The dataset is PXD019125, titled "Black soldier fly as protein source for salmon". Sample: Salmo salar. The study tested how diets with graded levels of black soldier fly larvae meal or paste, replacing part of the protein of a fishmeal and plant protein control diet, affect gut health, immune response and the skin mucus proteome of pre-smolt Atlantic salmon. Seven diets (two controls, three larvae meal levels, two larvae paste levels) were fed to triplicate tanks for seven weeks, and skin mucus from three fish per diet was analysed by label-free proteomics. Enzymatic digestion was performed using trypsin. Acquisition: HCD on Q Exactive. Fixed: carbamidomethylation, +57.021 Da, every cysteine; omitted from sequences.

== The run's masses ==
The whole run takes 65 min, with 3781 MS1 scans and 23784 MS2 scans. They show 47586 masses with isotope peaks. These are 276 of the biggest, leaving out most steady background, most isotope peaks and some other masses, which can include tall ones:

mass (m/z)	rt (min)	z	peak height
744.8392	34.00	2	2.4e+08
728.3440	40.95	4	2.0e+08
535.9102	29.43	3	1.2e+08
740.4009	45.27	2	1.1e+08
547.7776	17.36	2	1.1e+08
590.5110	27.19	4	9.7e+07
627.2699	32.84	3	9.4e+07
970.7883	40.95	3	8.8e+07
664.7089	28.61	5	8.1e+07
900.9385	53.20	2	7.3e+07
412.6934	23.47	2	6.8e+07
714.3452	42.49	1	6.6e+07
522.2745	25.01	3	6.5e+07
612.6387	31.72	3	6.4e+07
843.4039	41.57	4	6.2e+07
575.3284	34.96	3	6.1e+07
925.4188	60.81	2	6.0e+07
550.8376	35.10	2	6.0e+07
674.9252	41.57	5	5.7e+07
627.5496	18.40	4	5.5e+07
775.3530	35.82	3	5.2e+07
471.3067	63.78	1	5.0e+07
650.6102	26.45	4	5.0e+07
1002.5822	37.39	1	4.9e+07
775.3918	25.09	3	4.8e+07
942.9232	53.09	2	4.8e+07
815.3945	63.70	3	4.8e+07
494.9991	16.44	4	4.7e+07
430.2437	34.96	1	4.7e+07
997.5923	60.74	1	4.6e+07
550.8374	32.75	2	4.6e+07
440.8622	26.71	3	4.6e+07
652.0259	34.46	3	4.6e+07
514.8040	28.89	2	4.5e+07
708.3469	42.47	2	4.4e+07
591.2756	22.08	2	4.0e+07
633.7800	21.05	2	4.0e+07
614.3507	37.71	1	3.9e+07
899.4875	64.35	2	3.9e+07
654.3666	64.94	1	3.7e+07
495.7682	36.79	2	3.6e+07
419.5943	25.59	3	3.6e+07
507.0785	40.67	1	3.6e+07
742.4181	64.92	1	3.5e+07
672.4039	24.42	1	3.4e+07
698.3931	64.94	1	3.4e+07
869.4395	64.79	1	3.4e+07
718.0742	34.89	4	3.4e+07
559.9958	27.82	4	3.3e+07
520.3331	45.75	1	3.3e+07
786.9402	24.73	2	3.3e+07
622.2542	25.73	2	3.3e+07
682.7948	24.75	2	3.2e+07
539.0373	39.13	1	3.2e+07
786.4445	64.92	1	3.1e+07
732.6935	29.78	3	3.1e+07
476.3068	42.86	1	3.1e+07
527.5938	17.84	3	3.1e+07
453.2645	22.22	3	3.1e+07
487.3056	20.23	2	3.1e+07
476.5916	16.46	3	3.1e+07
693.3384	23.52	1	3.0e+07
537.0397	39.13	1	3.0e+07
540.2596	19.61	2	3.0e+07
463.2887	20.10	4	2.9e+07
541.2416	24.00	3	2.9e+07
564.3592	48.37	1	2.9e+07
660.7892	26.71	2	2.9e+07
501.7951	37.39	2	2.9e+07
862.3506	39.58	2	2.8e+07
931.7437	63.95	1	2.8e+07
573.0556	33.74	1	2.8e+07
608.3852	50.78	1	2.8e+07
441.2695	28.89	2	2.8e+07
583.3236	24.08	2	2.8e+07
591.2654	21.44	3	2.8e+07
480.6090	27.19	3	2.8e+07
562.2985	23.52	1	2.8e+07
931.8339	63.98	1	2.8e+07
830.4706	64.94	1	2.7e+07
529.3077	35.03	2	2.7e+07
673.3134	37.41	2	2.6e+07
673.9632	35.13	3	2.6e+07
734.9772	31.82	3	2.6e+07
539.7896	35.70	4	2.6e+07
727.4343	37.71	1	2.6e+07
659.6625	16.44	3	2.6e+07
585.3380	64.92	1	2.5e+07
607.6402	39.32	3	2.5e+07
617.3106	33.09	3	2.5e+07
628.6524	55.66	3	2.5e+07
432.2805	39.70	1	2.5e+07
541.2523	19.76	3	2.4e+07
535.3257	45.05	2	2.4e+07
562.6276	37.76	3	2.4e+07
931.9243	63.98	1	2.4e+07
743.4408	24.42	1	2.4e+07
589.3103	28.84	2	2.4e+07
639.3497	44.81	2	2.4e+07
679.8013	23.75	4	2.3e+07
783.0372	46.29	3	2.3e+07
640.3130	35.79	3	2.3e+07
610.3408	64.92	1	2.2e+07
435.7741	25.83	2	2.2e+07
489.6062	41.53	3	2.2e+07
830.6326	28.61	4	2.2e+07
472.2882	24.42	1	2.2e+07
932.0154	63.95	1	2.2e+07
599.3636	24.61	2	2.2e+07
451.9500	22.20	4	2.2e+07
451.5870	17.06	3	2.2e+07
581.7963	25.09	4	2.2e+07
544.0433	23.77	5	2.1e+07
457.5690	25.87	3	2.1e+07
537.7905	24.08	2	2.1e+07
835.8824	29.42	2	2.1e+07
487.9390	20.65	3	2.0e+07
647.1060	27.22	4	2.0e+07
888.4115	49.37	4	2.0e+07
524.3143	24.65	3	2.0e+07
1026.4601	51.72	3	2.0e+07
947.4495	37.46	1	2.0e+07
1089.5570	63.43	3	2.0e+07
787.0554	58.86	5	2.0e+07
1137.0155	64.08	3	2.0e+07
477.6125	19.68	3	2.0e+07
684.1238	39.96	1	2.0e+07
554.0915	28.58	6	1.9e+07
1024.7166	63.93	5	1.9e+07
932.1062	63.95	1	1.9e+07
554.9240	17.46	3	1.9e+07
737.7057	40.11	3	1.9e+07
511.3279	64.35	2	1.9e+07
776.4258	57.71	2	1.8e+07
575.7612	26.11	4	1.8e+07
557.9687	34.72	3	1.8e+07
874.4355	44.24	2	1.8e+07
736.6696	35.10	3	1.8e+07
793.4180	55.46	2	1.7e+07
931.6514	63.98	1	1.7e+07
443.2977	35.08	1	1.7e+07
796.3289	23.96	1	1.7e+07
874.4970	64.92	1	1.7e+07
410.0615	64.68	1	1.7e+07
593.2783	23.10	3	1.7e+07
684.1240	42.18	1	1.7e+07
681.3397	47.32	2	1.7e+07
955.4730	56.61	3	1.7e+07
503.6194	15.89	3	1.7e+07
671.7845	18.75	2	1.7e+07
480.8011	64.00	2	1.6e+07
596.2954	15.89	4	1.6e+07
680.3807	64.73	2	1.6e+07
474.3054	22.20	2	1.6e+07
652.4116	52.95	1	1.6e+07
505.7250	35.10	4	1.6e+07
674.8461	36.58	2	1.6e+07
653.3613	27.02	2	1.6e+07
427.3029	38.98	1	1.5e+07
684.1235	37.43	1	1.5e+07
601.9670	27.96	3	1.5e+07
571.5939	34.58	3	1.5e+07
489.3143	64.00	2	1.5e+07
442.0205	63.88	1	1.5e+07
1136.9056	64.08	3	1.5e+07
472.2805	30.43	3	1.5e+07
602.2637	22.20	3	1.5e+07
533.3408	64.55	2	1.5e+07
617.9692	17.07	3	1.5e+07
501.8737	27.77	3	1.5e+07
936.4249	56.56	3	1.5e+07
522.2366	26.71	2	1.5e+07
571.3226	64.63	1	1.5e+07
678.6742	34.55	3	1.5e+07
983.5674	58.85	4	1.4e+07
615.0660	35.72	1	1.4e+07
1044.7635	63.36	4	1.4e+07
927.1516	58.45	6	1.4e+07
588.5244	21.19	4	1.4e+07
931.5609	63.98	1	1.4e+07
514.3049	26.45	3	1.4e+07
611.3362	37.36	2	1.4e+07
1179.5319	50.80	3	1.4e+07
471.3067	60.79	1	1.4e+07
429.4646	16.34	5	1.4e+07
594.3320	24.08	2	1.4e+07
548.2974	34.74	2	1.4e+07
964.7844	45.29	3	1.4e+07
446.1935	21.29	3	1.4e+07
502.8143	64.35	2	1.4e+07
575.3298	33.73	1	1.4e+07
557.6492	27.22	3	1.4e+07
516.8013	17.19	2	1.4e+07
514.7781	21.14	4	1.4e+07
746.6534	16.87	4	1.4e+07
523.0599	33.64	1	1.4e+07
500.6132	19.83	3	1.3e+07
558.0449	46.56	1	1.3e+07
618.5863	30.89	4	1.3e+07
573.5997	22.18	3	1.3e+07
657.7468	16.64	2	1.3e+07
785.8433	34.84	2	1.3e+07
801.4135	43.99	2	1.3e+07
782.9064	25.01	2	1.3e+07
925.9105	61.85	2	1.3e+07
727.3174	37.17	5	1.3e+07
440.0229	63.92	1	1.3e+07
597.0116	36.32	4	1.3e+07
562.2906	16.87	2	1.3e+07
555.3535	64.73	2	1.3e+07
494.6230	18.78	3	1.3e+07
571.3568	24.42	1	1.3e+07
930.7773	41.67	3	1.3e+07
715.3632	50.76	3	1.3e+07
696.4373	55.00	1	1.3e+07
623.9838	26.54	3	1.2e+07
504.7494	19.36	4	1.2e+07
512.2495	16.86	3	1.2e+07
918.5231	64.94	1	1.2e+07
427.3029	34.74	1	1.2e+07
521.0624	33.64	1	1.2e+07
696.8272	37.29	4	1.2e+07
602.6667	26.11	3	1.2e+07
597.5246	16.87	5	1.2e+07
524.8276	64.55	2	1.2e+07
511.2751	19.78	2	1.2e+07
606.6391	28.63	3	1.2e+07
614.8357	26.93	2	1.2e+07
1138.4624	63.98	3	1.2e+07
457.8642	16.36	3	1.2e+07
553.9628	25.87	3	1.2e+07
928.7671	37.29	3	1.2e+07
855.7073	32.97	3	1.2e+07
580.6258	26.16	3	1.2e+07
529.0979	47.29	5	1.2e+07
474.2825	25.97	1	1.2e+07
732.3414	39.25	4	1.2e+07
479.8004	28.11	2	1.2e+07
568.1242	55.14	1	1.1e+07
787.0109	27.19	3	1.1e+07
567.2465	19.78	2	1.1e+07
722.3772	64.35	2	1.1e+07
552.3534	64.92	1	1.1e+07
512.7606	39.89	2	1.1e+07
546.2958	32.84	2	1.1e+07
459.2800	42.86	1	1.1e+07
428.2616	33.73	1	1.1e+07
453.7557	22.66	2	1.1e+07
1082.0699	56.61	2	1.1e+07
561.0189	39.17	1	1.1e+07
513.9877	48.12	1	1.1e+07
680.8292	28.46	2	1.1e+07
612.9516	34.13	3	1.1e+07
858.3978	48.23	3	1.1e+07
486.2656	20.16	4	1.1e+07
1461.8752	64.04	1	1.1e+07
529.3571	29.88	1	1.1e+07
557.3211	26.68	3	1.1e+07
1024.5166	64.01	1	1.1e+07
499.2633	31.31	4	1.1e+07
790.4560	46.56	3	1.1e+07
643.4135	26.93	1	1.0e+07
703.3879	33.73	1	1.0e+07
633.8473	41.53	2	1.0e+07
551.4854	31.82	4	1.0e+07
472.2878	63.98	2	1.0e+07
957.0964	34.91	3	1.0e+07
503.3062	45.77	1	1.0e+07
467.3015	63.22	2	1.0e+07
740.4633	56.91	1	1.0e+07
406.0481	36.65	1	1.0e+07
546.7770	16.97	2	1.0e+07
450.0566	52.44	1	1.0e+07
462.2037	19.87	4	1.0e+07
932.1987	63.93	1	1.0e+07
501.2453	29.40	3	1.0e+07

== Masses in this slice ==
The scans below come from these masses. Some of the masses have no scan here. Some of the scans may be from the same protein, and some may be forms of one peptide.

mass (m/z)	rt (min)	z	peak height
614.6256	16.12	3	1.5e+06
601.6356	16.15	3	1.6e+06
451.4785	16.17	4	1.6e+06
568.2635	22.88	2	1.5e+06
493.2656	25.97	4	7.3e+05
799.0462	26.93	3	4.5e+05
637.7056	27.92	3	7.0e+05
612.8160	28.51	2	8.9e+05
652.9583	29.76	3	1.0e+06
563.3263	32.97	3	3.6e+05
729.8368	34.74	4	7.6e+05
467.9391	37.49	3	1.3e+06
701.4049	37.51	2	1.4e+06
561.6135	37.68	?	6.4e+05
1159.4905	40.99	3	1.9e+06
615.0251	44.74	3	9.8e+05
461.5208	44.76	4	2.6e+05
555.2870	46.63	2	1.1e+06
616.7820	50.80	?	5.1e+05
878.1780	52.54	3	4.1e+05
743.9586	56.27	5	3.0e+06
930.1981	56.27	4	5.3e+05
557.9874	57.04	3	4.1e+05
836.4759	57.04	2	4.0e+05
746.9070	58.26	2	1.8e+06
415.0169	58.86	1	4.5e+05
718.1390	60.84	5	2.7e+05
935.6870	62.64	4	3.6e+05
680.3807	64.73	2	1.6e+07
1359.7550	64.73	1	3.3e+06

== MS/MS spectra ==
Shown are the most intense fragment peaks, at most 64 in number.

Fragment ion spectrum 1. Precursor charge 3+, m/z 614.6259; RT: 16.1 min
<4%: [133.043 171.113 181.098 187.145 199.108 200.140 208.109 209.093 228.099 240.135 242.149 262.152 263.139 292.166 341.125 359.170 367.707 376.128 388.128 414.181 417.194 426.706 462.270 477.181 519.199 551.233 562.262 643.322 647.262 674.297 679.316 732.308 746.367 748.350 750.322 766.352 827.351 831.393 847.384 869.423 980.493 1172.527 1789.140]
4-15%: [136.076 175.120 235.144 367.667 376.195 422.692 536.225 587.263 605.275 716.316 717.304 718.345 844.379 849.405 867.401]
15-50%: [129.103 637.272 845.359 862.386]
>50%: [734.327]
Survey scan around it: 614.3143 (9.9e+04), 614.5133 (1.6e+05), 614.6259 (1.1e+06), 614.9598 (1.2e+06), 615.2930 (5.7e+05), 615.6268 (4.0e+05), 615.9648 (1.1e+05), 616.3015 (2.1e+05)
Best candidate: VYKACGSTIQPTCNSR
Match confidence: confident
Fragment matches: imm(C(cam)) at 133.043; imm(Y) at 136.076; internal PT-CO at 171.113; y1 at 175.120; internal PT-H2O at 181.098; internal PT at 199.108; internal KA at 200.140; a2 at 235.144; internal IQ at 242.149; y2 at 262.152; b2 at 263.139; internal YK at 292.166; y3-NH3 at 359.170; y6++ at 367.667; internal TCN at 376.128; y3 at 376.195; internal KACG at 417.194; y7-H2O++ at 422.692; b4 at 462.270; y4-NH3 at 519.199; y4 at 536.225; b5-NH3 at 605.275; y5 at 637.272; b6 at 679.316; y6-H2O at 716.316; y6-NH3 at 717.304; y6 at 734.327; b7-H2O at 748.350; b7 at 766.352; y7-H2O at 844.379; y7-NH3 at 845.359; y7 at 862.386; b8 at 867.401; b9 at 980.493

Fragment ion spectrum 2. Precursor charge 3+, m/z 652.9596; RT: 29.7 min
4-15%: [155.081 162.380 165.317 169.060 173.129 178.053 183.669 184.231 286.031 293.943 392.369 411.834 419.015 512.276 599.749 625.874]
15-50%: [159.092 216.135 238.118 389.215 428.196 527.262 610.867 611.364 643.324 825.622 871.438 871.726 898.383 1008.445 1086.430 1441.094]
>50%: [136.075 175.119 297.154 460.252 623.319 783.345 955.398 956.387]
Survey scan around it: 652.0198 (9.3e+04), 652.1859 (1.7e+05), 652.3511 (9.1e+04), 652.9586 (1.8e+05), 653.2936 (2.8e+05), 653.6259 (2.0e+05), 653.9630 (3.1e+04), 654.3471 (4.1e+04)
Best candidate: SKPGAAMVEMGDCYAVDR
Match confidence: confident
Fragment matches: imm(Y) at 136.075; internal PG at 155.081; y1 at 175.119; b2 at 216.135; internal PGAA at 297.154; y3 at 389.215; internal PGAAM at 428.196; y4 at 460.252; b6 at 512.276; internal PGAAMV at 527.262; y5 at 623.319; b7 at 643.324; y6 at 783.345; b9 at 871.438; y7 at 898.383; y8 at 955.398; y9 at 1086.430

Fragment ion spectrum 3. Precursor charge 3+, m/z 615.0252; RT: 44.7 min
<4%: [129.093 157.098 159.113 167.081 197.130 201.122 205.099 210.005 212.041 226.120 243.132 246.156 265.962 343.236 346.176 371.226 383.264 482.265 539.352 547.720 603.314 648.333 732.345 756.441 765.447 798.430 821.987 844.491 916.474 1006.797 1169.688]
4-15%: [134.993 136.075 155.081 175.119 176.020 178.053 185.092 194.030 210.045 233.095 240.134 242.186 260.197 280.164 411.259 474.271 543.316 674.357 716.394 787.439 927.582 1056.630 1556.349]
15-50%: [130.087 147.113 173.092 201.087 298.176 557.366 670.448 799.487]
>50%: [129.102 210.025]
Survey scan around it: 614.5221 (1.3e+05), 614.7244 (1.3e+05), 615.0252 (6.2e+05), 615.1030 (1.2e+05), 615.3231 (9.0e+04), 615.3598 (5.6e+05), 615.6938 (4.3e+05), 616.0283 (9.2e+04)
Best candidate: AELKTMIEKELPSLLK
Match confidence: confident
Fragment matches: y1-H2O at 129.102; y1-NH3 at 130.087; y1 at 147.113; a2 at 173.092; b2 at 201.087; y2-H2O at 242.186; y2 at 260.197; internal LPS-H2O at 280.164; internal LPS at 298.176; internal LKT at 343.236; internal TMI at 346.176; internal ELK at 371.226; internal LPSL at 411.259; internal LKTM at 474.271; y5-H2O at 539.352; b5 at 543.316; y5 at 557.366; y6 at 670.448; b6 at 674.357; y13-H2O++ at 756.441; y13++ at 765.447; b7 at 787.439; y7 at 799.487; y14++ at 821.987; b8 at 916.474; y8 at 927.582; y9 at 1056.630

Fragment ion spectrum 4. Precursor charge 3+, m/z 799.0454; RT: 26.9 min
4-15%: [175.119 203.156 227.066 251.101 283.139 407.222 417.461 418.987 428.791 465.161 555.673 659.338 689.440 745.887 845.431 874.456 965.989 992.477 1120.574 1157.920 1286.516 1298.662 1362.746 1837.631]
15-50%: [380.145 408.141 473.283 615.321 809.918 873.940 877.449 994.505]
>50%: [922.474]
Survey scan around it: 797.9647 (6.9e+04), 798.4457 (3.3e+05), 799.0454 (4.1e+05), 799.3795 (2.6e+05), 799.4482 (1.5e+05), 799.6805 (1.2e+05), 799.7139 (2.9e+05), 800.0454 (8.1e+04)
Best candidate: (ac)-SDYGSPGAGAGAGGKKDAFADAVQR
Match confidence: confident
Fragment matches: y1 at 175.119; b2-H2O at 227.066; internal PGAG at 283.139; a3 at 380.145; b3 at 408.141; b4 at 465.161; y4 at 473.283; y6 at 659.338; y15++ at 745.887; y17++ at 809.918; y18++ at 845.431; y19++ at 873.940; y8 at 877.449; y20++ at 922.474; y21++ at 965.989; y9 at 992.477; y22++ at 994.505; y10 at 1120.574

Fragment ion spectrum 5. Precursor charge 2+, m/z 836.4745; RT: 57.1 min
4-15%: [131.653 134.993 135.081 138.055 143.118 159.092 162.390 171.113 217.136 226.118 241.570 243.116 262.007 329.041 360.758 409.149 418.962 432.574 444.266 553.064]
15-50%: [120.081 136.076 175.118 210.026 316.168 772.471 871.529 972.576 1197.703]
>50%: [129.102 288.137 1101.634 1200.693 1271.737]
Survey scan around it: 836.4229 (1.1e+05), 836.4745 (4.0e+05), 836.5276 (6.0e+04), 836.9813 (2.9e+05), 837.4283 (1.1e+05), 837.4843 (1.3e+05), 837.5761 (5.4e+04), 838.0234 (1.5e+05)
Best candidate: GVMLAVETVINELKR
Match confidence: confident
Fragment matches: a2 at 129.102; internal AV-CO at 143.118; internal AV at 171.113; y1 at 175.118; b3 at 288.137; internal MLA at 316.168; y6 at 772.471; y7 at 871.529; y8 at 972.576; y9 at 1101.634; y10 at 1200.693; y11 at 1271.737

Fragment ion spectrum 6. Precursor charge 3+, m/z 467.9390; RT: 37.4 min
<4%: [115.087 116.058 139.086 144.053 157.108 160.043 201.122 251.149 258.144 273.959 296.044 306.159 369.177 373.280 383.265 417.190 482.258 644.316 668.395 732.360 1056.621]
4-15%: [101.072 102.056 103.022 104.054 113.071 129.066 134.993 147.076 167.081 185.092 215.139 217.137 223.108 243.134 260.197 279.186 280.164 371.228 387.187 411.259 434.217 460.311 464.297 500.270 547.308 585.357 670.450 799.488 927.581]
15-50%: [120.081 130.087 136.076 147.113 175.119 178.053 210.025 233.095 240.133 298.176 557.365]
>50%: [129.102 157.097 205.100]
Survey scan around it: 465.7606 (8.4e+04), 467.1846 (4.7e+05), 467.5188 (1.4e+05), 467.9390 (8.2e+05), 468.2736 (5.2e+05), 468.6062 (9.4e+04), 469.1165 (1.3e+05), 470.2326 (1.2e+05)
Relative to scan 3, the neutral mass is about 441.26 Da lighter. The peaks in common include scan 3's y1, y2, y5, y6, y7, y8 and y9. Shifted by that mass: that scan's b6 to 233.095 (b2 here).
Best candidate: TMIEKELPSLLK
Match confidence: confident
Fragment matches: imm(E) at 102.056; imm(M) at 104.054; y1-H2O at 129.102; y1-NH3 at 130.087; y1 at 147.113; a2 at 205.100; b2 at 233.095; y2 at 260.197; y5++ at 279.186; internal LPS-H2O at 280.164; internal LPS at 298.176; internal EKE-H2O at 369.177; internal IEK at 371.228; y3 at 373.280; internal EKE at 387.187; internal LPSL at 411.259; y4 at 460.311; y8++ at 464.297; internal IEKE at 500.270; y5 at 557.365; y10++ at 585.357; y6 at 670.450; b6 at 732.360; y7 at 799.488; y8 at 927.581; y9 at 1056.621

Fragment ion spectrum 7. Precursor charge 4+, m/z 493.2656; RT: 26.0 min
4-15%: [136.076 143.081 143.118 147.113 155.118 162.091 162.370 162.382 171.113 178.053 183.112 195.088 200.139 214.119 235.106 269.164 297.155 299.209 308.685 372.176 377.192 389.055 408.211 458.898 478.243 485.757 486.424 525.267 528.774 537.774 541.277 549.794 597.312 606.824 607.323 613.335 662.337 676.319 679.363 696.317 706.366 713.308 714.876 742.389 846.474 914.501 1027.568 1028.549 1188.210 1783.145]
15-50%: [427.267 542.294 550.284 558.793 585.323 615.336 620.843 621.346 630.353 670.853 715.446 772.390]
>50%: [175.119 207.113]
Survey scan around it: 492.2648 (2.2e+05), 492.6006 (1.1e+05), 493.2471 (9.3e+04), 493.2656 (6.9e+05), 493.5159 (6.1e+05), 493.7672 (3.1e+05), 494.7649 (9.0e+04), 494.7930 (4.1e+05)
Best candidate: unidentified

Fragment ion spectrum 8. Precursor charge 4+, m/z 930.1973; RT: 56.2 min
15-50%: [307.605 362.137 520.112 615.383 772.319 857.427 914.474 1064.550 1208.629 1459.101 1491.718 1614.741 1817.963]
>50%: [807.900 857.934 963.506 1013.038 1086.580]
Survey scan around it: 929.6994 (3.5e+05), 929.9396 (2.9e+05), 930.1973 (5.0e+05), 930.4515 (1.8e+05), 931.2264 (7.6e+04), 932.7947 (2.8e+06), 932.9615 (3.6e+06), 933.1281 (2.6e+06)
Best candidate: ALDHNGDSEVDFNEFVVLVAALTCACHDRSPKK at M+3
Match confidence: tentative
Fragment matches: y5 at 615.383; b14++ at 772.319; y14++ at 807.900; y15++ at 857.427; y15++ isotope at 857.934; y17++ at 963.506; y18++ at 1013.038; y19++ at 1086.580

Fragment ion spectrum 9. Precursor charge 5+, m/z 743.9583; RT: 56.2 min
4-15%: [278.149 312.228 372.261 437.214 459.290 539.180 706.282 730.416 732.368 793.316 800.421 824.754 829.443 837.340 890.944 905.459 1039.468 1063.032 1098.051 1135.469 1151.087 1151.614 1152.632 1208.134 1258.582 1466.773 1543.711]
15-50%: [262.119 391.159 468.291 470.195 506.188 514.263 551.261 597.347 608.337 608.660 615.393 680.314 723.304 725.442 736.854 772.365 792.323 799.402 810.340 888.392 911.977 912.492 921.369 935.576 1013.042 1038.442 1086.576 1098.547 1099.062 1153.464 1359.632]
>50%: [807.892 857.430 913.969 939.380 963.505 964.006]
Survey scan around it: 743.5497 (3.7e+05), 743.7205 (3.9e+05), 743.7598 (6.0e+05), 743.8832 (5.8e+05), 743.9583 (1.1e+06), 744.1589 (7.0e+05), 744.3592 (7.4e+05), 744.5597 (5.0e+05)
Best candidate: ALDHNGDSEVDFNEFVVLVAALTCACHDRSPKK at M+1
Match confidence: fairly confident
Fragment matches: internal FN at 262.119; internal VVL at 312.228; y3 at 372.261; internal FNE at 391.159; b4 at 437.214; y4 at 459.290; b9++ at 470.195; internal DFNE at 506.188; y8++ at 514.263; b5 at 551.261; y5 at 615.393; y11++ at 680.314; b7-NH3 at 706.282; b7 at 723.304; y6 at 730.416; y12++ at 736.854; y13++ at 772.365; b8-H2O at 792.323; b8-NH3 at 793.316; y14++ at 807.892; b8 at 810.340; b15-NH3++ at 837.340; y15++ at 857.430; y16-NH3++ at 905.459; y16++ at 913.969; b9-H2O at 921.369; b9 at 939.380; y17++ at 963.505; y17++ isotope at 964.006; y18++ at 1013.042; b10 at 1038.442; y19++ at 1086.576; y9 at 1098.547; b11-H2O at 1135.469; y20++ at 1151.087; b11 at 1153.464; y21++ at 1208.134; y10 at 1258.582; y11 at 1359.632

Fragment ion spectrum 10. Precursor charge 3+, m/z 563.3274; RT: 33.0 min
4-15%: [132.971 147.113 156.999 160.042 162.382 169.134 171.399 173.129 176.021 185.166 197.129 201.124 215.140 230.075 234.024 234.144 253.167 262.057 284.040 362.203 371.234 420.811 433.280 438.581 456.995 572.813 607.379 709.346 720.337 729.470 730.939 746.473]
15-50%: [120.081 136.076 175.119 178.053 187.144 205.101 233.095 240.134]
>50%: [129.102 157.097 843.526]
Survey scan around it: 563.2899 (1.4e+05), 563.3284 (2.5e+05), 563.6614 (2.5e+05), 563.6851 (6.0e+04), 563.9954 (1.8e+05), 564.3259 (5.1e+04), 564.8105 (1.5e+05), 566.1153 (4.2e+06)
Against scan 6, the neutral mass is about 286.17 Da heavier. Shared peaks include that scan's b2 and y1. Moved by the same mass, divided by the ion's charge: that scan's y4 to 746.473 (y7 here), y5 to 843.526 (y8 here), y8++ to 607.379 (y11++ here).
Best candidate: TMIEKELPSLLKASK
Match confidence: confident
Fragment matches: y1-H2O at 129.102; y1 at 147.113; a2 at 205.101; b2 at 233.095; y2 at 234.144; y4 at 433.280; y11++ at 607.379; y7 at 746.473; y8 at 843.526

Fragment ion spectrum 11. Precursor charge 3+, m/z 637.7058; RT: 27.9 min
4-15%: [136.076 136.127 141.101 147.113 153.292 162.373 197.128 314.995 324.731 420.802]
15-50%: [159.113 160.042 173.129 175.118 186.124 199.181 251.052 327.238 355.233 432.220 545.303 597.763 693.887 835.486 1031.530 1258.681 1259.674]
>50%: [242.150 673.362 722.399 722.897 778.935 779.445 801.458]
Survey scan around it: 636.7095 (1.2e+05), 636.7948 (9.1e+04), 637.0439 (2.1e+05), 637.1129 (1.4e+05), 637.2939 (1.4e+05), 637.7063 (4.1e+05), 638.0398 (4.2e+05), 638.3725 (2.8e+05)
Best candidate: AGLIIGKGGETIKQLQER
Match confidence: confident
Fragment matches: y1 at 175.118; internal GK at 186.124; b3 at 242.150; a4 at 327.238; b4 at 355.233; y3 at 432.220; y4 at 545.303; y5 at 673.362; y12++ at 693.887; y13++ at 722.399; y13++ isotope at 722.897; y14++ at 778.935; y6 at 801.458; y15++ at 835.486; y11 at 1258.681; y11 isotope at 1259.674

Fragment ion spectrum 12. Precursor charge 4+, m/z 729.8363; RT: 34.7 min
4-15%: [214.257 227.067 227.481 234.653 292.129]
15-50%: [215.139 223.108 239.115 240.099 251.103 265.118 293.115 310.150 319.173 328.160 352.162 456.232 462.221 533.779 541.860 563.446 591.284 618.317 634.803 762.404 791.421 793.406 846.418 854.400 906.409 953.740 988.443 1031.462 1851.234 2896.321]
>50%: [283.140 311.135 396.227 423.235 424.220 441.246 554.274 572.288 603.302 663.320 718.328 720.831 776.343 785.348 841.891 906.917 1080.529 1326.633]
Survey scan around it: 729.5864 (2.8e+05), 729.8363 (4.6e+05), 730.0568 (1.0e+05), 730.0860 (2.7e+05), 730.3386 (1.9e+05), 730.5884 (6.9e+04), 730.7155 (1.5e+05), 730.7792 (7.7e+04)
Best candidate: QQAIMPGQSYELEDGSTSFKDFHGSR at M+1
Match confidence: confident
Fragment matches: internal SY-CO at 223.108; b2-H2O at 239.115; b2-NH3 at 240.099; internal SY at 251.103; internal YE-CO at 265.118; internal PGQ at 283.140; internal YE at 293.115; b3-H2O at 310.150; b3-NH3 at 311.135; y3 at 319.173; b3 at 328.160; b4-H2O at 423.235; b4-NH3 at 424.220; b4 at 441.246; y4 at 456.232; b5-H2O at 554.274; b5 at 572.288; y10++ at 591.284; y5 at 603.302; y11++ at 634.803; y12++ at 663.320; y6 at 718.328; y13++ at 720.831; y14-H2O++ at 776.343; y14++ at 785.348; y15++ at 841.891; y7 at 846.418; y16++ at 906.409; y16++ isotope at 906.917; y18++ at 1031.462; y9 at 1080.529

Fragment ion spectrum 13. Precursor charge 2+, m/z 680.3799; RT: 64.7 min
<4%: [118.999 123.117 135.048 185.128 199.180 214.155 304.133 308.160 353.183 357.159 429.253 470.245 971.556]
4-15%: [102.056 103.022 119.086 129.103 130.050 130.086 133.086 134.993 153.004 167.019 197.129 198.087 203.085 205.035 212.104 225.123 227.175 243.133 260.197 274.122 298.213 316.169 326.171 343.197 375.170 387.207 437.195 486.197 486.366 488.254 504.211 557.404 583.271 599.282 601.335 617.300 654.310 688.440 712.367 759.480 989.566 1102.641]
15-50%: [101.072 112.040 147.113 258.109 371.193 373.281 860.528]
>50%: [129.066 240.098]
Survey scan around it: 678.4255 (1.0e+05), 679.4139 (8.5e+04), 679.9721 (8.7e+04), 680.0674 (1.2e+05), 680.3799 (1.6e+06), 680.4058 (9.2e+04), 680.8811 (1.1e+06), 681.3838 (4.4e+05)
Best candidate: (ac)-SQLETAMAILLK
Match confidence: confident
Fragment matches: imm(Q) at 101.072; a1 at 102.056; y1-H2O at 129.103; b1 at 130.050; y1-NH3 at 130.086; y1 at 147.113; internal AI at 185.128; internal IL-CO at 199.180; internal AM at 203.085; internal LE-H2O at 225.123; internal IL at 227.175; b2-H2O at 240.098; internal LE at 243.133; b2 at 258.109; y2 at 260.197; internal AMA at 274.122; internal AIL at 298.213; internal TAM at 304.133; internal MAI at 316.169; a3 at 343.197; b3-H2O at 353.183; b3 at 371.193; y3 at 373.281; internal TAMA at 375.170; internal AMAI at 387.207; internal MAIL at 429.253; y4 at 486.366; y5 at 557.404; b5-H2O at 583.271; b6-H2O at 654.310; y6 at 688.440; y7 at 759.480; y8 at 860.528; y9-H2O at 971.556; y9 at 989.566

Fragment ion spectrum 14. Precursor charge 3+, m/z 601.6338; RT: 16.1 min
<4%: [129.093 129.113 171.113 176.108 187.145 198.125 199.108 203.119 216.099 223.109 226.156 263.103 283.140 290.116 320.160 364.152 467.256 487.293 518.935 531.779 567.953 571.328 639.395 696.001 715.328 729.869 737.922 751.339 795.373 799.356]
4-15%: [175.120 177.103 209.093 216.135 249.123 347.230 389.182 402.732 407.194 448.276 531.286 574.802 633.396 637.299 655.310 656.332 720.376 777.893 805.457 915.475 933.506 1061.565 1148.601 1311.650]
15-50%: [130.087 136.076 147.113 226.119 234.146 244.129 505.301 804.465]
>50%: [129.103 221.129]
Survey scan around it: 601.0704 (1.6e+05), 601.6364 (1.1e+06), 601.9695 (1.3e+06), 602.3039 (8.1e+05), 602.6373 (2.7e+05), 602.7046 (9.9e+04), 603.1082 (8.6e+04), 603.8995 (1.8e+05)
Best candidate: TFDKYSGAEGNKGTLSK
Match confidence: confident
Fragment matches: y1-H2O at 129.103; y1-NH3 at 130.087; imm(Y) at 136.076; y1 at 147.113; internal SGA at 216.099; y2-H2O at 216.135; a2 at 221.129; y2 at 234.146; internal DK at 244.129; b2 at 249.123; internal FD at 263.103; y3 at 347.230; b3 at 364.152; y8++ at 402.732; internal DKY at 407.194; y4 at 448.276; y9++ at 467.256; y5-H2O at 487.293; y5 at 505.301; y15+++ at 518.935; y11++ at 531.286; y16+++ at 567.953; y12++ at 574.802; y6 at 633.396; b5-H2O at 637.299; b5 at 655.310; y13++ at 656.332; y14++ at 720.376; y15++ at 777.893; b7 at 799.356; y8 at 804.465; y9 at 933.506; y11 at 1061.565; y12 at 1148.601; y13 at 1311.650

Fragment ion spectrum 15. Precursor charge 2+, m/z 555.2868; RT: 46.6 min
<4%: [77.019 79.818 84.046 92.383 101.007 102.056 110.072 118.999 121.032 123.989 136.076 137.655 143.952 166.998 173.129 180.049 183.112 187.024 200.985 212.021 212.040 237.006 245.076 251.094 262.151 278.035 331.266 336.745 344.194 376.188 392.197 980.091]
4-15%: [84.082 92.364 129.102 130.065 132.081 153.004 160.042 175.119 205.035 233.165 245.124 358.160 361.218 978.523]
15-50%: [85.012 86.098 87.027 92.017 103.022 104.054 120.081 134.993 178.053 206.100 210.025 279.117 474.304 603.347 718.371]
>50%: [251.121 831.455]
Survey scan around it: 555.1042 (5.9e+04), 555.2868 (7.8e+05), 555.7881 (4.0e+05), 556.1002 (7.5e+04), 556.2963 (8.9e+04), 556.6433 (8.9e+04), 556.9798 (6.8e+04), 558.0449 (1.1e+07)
Best candidate: MFLDEIVSR
Match confidence: confident
Fragment matches: imm(E-H2O) at 84.046; imm(L/I) at 86.098; imm(E) at 102.056; imm(M) at 104.054; imm(F) at 120.081; y1 at 175.119; internal DE at 245.076; y2-NH3 at 245.124; a2 at 251.121; y2 at 262.151; b2 at 279.117; y3-NH3 at 344.194; internal LDE at 358.160; y3 at 361.218; internal FLD at 376.188; b3 at 392.197; y4 at 474.304; y5 at 603.347; y6 at 718.371; y7 at 831.455; y8 at 978.523

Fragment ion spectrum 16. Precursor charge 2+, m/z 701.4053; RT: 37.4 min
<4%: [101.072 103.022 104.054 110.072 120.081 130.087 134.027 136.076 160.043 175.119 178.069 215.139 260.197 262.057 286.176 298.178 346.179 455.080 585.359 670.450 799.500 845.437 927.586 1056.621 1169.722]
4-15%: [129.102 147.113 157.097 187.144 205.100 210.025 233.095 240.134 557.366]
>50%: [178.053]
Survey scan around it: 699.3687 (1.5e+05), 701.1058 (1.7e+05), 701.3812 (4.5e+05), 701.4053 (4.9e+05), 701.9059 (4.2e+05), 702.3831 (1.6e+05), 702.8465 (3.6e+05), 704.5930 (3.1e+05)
Same neutral mass as scan 6, in a different charge state and at about the same time. The peaks in common include scan 6's y1, y2, y5, y6, y7, y8, y9 and y10++.
Best candidate: TMIEKELPSLLK
Match confidence: confident
Fragment matches: imm(M) at 104.054; y1-H2O at 129.102; y1-NH3 at 130.087; y1 at 147.113; a2 at 205.100; b2 at 233.095; y2 at 260.197; internal LPS at 298.178; b3 at 346.179; y5 at 557.366; y10++ at 585.359; y6 at 670.450; y7 at 799.500; b7 at 845.437; y8 at 927.586; y9 at 1056.621; y10 at 1169.722

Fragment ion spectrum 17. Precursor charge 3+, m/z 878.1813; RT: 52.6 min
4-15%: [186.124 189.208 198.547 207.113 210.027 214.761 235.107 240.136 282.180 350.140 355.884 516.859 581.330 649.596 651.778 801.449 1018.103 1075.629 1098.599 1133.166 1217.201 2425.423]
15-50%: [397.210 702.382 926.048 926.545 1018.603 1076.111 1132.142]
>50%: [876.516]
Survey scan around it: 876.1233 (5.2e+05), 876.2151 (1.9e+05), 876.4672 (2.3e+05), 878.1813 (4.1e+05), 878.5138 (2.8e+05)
Best candidate: SIPALDALVPINTDQKIGIDIIRR at M+1
Match confidence: tentative
Fragment matches: internal IPA at 282.180; internal PALD at 397.210; internal PALDAL at 581.330; y15++ at 876.516; y16++ at 926.048; y16++ isotope at 926.545; y18++ at 1018.103; y18++ isotope at 1018.603; y19++ at 1075.629; y20++ at 1132.142

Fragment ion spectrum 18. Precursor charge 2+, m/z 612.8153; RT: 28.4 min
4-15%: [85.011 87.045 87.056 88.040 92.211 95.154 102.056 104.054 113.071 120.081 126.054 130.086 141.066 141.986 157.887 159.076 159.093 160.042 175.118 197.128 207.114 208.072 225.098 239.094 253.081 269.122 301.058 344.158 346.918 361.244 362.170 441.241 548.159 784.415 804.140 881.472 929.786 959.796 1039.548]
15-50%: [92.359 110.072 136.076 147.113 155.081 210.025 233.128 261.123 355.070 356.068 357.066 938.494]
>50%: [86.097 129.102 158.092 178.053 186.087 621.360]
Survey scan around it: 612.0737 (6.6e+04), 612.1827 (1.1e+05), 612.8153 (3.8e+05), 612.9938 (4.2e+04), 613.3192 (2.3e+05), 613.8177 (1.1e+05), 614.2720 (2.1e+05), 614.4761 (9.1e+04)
Best candidate: NATGPYPYTLK
Match confidence: confident
Fragment matches: imm(L/I) at 86.097; a1 at 87.056; y1-H2O at 129.102; y1-NH3 at 130.086; imm(Y) at 136.076; internal TG-H2O at 141.066; y1 at 147.113; internal GP at 155.081; a2 at 158.092; internal TG at 159.076; b2 at 186.087; internal PY-CO at 233.128; internal PY at 261.123; b3-H2O at 269.122; b4 at 344.158; y3 at 361.244; internal PYT at 362.170; y7++ at 441.241; y5 at 621.360; y6 at 784.415; y7 at 881.472; y8 at 938.494; y9 at 1039.548

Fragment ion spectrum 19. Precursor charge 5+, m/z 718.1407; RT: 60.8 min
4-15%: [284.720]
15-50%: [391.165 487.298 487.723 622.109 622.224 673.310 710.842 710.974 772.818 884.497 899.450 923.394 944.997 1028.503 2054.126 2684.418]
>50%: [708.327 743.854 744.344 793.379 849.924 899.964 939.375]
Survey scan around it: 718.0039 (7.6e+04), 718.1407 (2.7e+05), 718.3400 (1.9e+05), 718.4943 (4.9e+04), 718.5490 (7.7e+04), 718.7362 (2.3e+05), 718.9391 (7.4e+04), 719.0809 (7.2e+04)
Best candidate: ALDHNGDSEVDFNEFVVLVAALTCACHDRSPK
Match confidence: tentative
Fragment matches: y4 at 487.298; y12++ at 708.327; y13++ at 743.854; y14++ at 793.379; y15++ at 849.924; y16++ at 899.450; b9 at 939.375

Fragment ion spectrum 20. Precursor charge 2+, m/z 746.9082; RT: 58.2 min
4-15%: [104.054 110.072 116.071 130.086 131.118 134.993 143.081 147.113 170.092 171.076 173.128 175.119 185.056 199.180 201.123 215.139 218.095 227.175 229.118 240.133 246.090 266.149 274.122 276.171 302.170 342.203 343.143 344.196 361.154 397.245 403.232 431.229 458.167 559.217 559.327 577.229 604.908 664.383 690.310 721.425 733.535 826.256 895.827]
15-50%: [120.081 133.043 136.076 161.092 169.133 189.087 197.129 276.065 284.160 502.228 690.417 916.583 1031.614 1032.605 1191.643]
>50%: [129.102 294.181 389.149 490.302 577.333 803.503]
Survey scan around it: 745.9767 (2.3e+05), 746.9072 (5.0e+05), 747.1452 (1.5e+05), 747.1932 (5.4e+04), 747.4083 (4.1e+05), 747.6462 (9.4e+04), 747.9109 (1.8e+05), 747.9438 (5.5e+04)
Best candidate: TSICDIILSPVFK
Match confidence: confident
Fragment matches: imm(F) at 120.081; y1-H2O at 129.102; y1-NH3 at 130.086; imm(C(cam)) at 133.043; y1 at 147.113; a2 at 161.092; internal PV-CO at 169.133; b2-H2O at 171.076; internal SI-CO at 173.128; b2 at 189.087; internal PV at 197.129; internal II-CO at 199.180; internal SI at 201.123; internal II at 227.175; internal DI at 229.118; internal IC at 274.122; internal CD at 276.065; y2-H2O at 276.171; b3-H2O at 284.160; y2 at 294.181; b3 at 302.170; internal DII at 342.203; internal SIC-H2O at 343.143; internal PVF at 344.196; internal SIC at 361.154; internal ICD at 389.149; internal LSPV at 397.245; internal SPVF at 431.229; y4 at 490.302; b5-H2O at 559.217; y5-H2O at 559.327; b5 at 577.229; y5 at 577.333; b6 at 690.310; y6 at 690.417; y7 at 803.503; y8 at 916.583; y9 at 1031.614; y10 at 1191.643

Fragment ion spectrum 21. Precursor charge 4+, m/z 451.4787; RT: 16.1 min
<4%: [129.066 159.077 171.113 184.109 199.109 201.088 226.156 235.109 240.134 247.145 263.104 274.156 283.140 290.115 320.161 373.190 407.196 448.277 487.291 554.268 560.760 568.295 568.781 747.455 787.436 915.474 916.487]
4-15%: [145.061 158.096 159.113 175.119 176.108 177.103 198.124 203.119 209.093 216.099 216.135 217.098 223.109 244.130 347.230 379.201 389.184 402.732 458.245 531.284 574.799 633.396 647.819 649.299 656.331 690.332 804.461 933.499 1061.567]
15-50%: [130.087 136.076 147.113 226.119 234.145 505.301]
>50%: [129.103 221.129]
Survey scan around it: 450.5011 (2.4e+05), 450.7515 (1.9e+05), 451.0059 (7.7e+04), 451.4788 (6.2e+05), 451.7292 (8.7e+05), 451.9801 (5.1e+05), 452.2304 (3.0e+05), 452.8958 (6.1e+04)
The same neutral mass as scan 14, in a different charge state and at about the same time. The peaks in common include scan 14's y6, y8, y8++, y9, y11, y11++, y12++ and y13++.
Best candidate: TFDKYSGAEGNKGTLSK
Match confidence: confident
Fragment matches: internal GA at 129.066; y1-H2O at 129.103; y1-NH3 at 130.087; imm(Y) at 136.076; internal SG at 145.061; y1 at 147.113; internal GT at 159.077; internal AE at 201.088; internal SGA at 216.099; y2-H2O at 216.135; a2 at 221.129; y2 at 234.145; internal FD-CO at 235.109; internal DK at 244.130; internal FD at 263.104; y3 at 347.230; internal KYS at 379.201; y8++ at 402.732; internal DKY at 407.196; y4 at 448.277; y9-H2O++ at 458.245; y5-H2O at 487.291; y5 at 505.301; y11++ at 531.284; y12++ at 574.799; y6 at 633.396; y13-NH3++ at 647.819; y13++ at 656.331; y8-NH3 at 787.436; y8 at 804.461; y9 at 933.499; y11 at 1061.567

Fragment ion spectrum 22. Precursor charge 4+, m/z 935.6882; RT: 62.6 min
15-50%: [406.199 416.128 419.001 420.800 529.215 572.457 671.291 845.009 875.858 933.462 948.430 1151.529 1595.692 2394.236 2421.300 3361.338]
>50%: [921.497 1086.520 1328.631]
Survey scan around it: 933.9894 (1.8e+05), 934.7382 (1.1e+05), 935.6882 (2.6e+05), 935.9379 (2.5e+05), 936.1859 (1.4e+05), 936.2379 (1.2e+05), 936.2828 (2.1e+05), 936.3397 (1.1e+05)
Best candidate: SAGPGERSSSGLLEWESINDAMEALSMINHYQMK at M+1
Match confidence: tentative
Fragment matches: y7 at 933.462; y16++ at 948.430; b12 at 1086.520; y9 at 1151.529; b14 at 1328.631

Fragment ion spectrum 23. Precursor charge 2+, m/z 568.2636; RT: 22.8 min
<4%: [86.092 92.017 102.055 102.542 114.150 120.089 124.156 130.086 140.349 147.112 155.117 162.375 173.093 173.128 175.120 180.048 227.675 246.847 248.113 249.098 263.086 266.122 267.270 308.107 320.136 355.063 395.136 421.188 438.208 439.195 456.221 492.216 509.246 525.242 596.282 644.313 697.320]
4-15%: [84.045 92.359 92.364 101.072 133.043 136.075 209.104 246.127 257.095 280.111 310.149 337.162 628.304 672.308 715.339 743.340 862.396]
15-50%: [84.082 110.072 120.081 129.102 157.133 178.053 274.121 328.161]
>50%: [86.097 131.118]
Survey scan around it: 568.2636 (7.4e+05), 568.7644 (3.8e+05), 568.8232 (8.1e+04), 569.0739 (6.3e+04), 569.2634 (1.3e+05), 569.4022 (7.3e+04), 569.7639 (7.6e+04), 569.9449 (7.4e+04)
Best candidate: LCFSTAQHAT
Match confidence: confident
Fragment matches: imm(Q-NH3) at 84.045; imm(L/I) at 86.097; imm(Q) at 101.072; y1-H2O at 102.055; imm(H) at 110.072; imm(F) at 120.081; imm(C(cam)) at 133.043; y2-H2O at 173.093; internal HA at 209.104; a2 at 246.127; internal QH at 266.122; b2 at 274.121; internal CF-CO at 280.111; internal CF at 308.107; y3-H2O at 310.149; y3 at 328.161; internal AQH at 337.162; internal CFS at 395.136; b3 at 421.188; y4-H2O at 438.208; y4-NH3 at 439.195; y4 at 456.221; y5-H2O at 509.246; y6 at 628.304; y7-H2O at 697.320; y7 at 715.339; y8 at 862.396

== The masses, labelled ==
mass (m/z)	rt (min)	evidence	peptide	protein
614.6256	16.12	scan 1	VYKACGSTIQPTCNSR	LOW QUALITY PROTEIN: intestinal mucin-like protein (A0ABM3CDH0)
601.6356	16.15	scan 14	TFDKYSGAEGNKGTLSK	Protein S100-P (A0A1S3SCC1)
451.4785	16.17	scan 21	TFDKYSGAEGNKGTLSK	Protein S100-P (A0A1S3SCC1)
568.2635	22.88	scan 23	LCFSTAQHAT	Heterogeneous nuclear ribonucleoprotein L isoform X1 (A0A1S3NRD8)
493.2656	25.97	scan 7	not assigned	-
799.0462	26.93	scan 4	(ac)-SDYGSPGAGAGAGGKKDAFADAVQR	Far upstream element-binding protein 2 isoform X1 (A0A1S3QFY3)
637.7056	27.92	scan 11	AGLIIGKGGETIKQLQER	Far upstream element-binding protein 2 isoform X1 (A0A1S3QFY3)
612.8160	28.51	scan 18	NATGPYPYTLK	Heterogeneous nuclear ribonucleoprotein L isoform X1 (A0A1S3NRD8)
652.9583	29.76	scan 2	SKPGAAMVEMGDCYAVDR	Heterogeneous nuclear ribonucleoprotein L isoform X1 (A0A1S3NRD8)
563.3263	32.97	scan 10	TMIEKELPSLLKASK	Protein S100-P (A0A1S3SCC1)
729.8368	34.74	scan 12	QQAIMPGQSYELEDGSTSFKDFHGSR at M+1	Heterogeneous nuclear ribonucleoprotein L isoform X1 (A0A1S3NRD8)
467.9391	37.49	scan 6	TMIEKELPSLLK	Protein S100-P (A0A1S3SCC1)
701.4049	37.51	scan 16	TMIEKELPSLLK	Protein S100-P (A0A1S3SCC1)
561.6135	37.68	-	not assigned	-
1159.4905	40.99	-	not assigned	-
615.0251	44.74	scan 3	AELKTMIEKELPSLLK	Protein S100-P (A0A1S3SCC1)
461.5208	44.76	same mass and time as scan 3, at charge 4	AELKTMIEKELPSLLK	Protein S100-P (A0A1S3SCC1)
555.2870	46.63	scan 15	MFLDEIVSR	Far upstream element-binding protein 2 isoform X1 (A0A1S3QFY3)
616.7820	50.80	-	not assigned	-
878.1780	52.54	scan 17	SIPALDALVPINTDQKIGIDIIRR at M+1 (uncertain)	60 kDa heat shock protein, mitochondrial (A0A1S3PN43), if the peptide is right
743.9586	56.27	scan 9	ALDHNGDSEVDFNEFVVLVAALTCACHDRSPKK at M+1	Protein S100-P (A0A1S3SCC1)
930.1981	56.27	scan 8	ALDHNGDSEVDFNEFVVLVAALTCACHDRSPKK at M+3 (uncertain)	Protein S100-P (A0A1S3SCC1), if the peptide is right
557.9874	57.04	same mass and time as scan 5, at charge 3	GVMLAVETVINELKR	60 kDa heat shock protein, mitochondrial (A0A1S3PN43)
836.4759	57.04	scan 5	GVMLAVETVINELKR	60 kDa heat shock protein, mitochondrial (A0A1S3PN43)
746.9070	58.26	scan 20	TSICDIILSPVFK	LOW QUALITY PROTEIN: intestinal mucin-like protein (A0ABM3CDH0)
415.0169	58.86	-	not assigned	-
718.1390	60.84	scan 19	ALDHNGDSEVDFNEFVVLVAALTCACHDRSPK (uncertain)	Protein S100-P (A0A1S3SCC1), if the peptide is right
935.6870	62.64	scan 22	SAGPGERSSSGLLEWESINDAMEALSMINHYQMK at M+1 (uncertain)	Heterogeneous nuclear ribonucleoprotein L isoform X1 (A0A1S3NRD8), if the peptide is right
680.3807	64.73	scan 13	(ac)-SQLETAMAILLK	Protein S100-P (A0A1S3SCC1)
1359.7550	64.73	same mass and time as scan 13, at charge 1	(ac)-SQLETAMAILLK	Protein S100-P (A0A1S3SCC1)

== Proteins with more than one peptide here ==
- Scans 1 and 20: 2 peptides of LOW QUALITY PROTEIN: intestinal mucin-like protein (LOC106561817, A0ABM3CDH0). These scans cover residues 272-284 and 349-364 of its 722 residues.
- Scans 2, 12, 18 and 23: 4 peptides of Heterogeneous nuclear ribonucleoprotein L isoform X1 (LOC106580849, A0A1S3NRD8). These scans cover residues 409-426, 448-473 and 565-585 of its 585 residues. Scan 22 may belong here too.
- Scans 3, 6, 9, 10, 13, 14, 16 and 21: 6 peptides of Protein S100-P (LOC106608552, A0A1S3SCC1). These scans cover residues 2-49 and 60-92 of its 92 residues. Scans 8 and 19 may belong here too.
- Scans 4, 11 and 15: 3 peptides of Far upstream element-binding protein 2 isoform X1 (LOC106592110, A0A1S3QFY3). These scans cover residues 2-26, 167-175 and 205-222 of its 676 residues.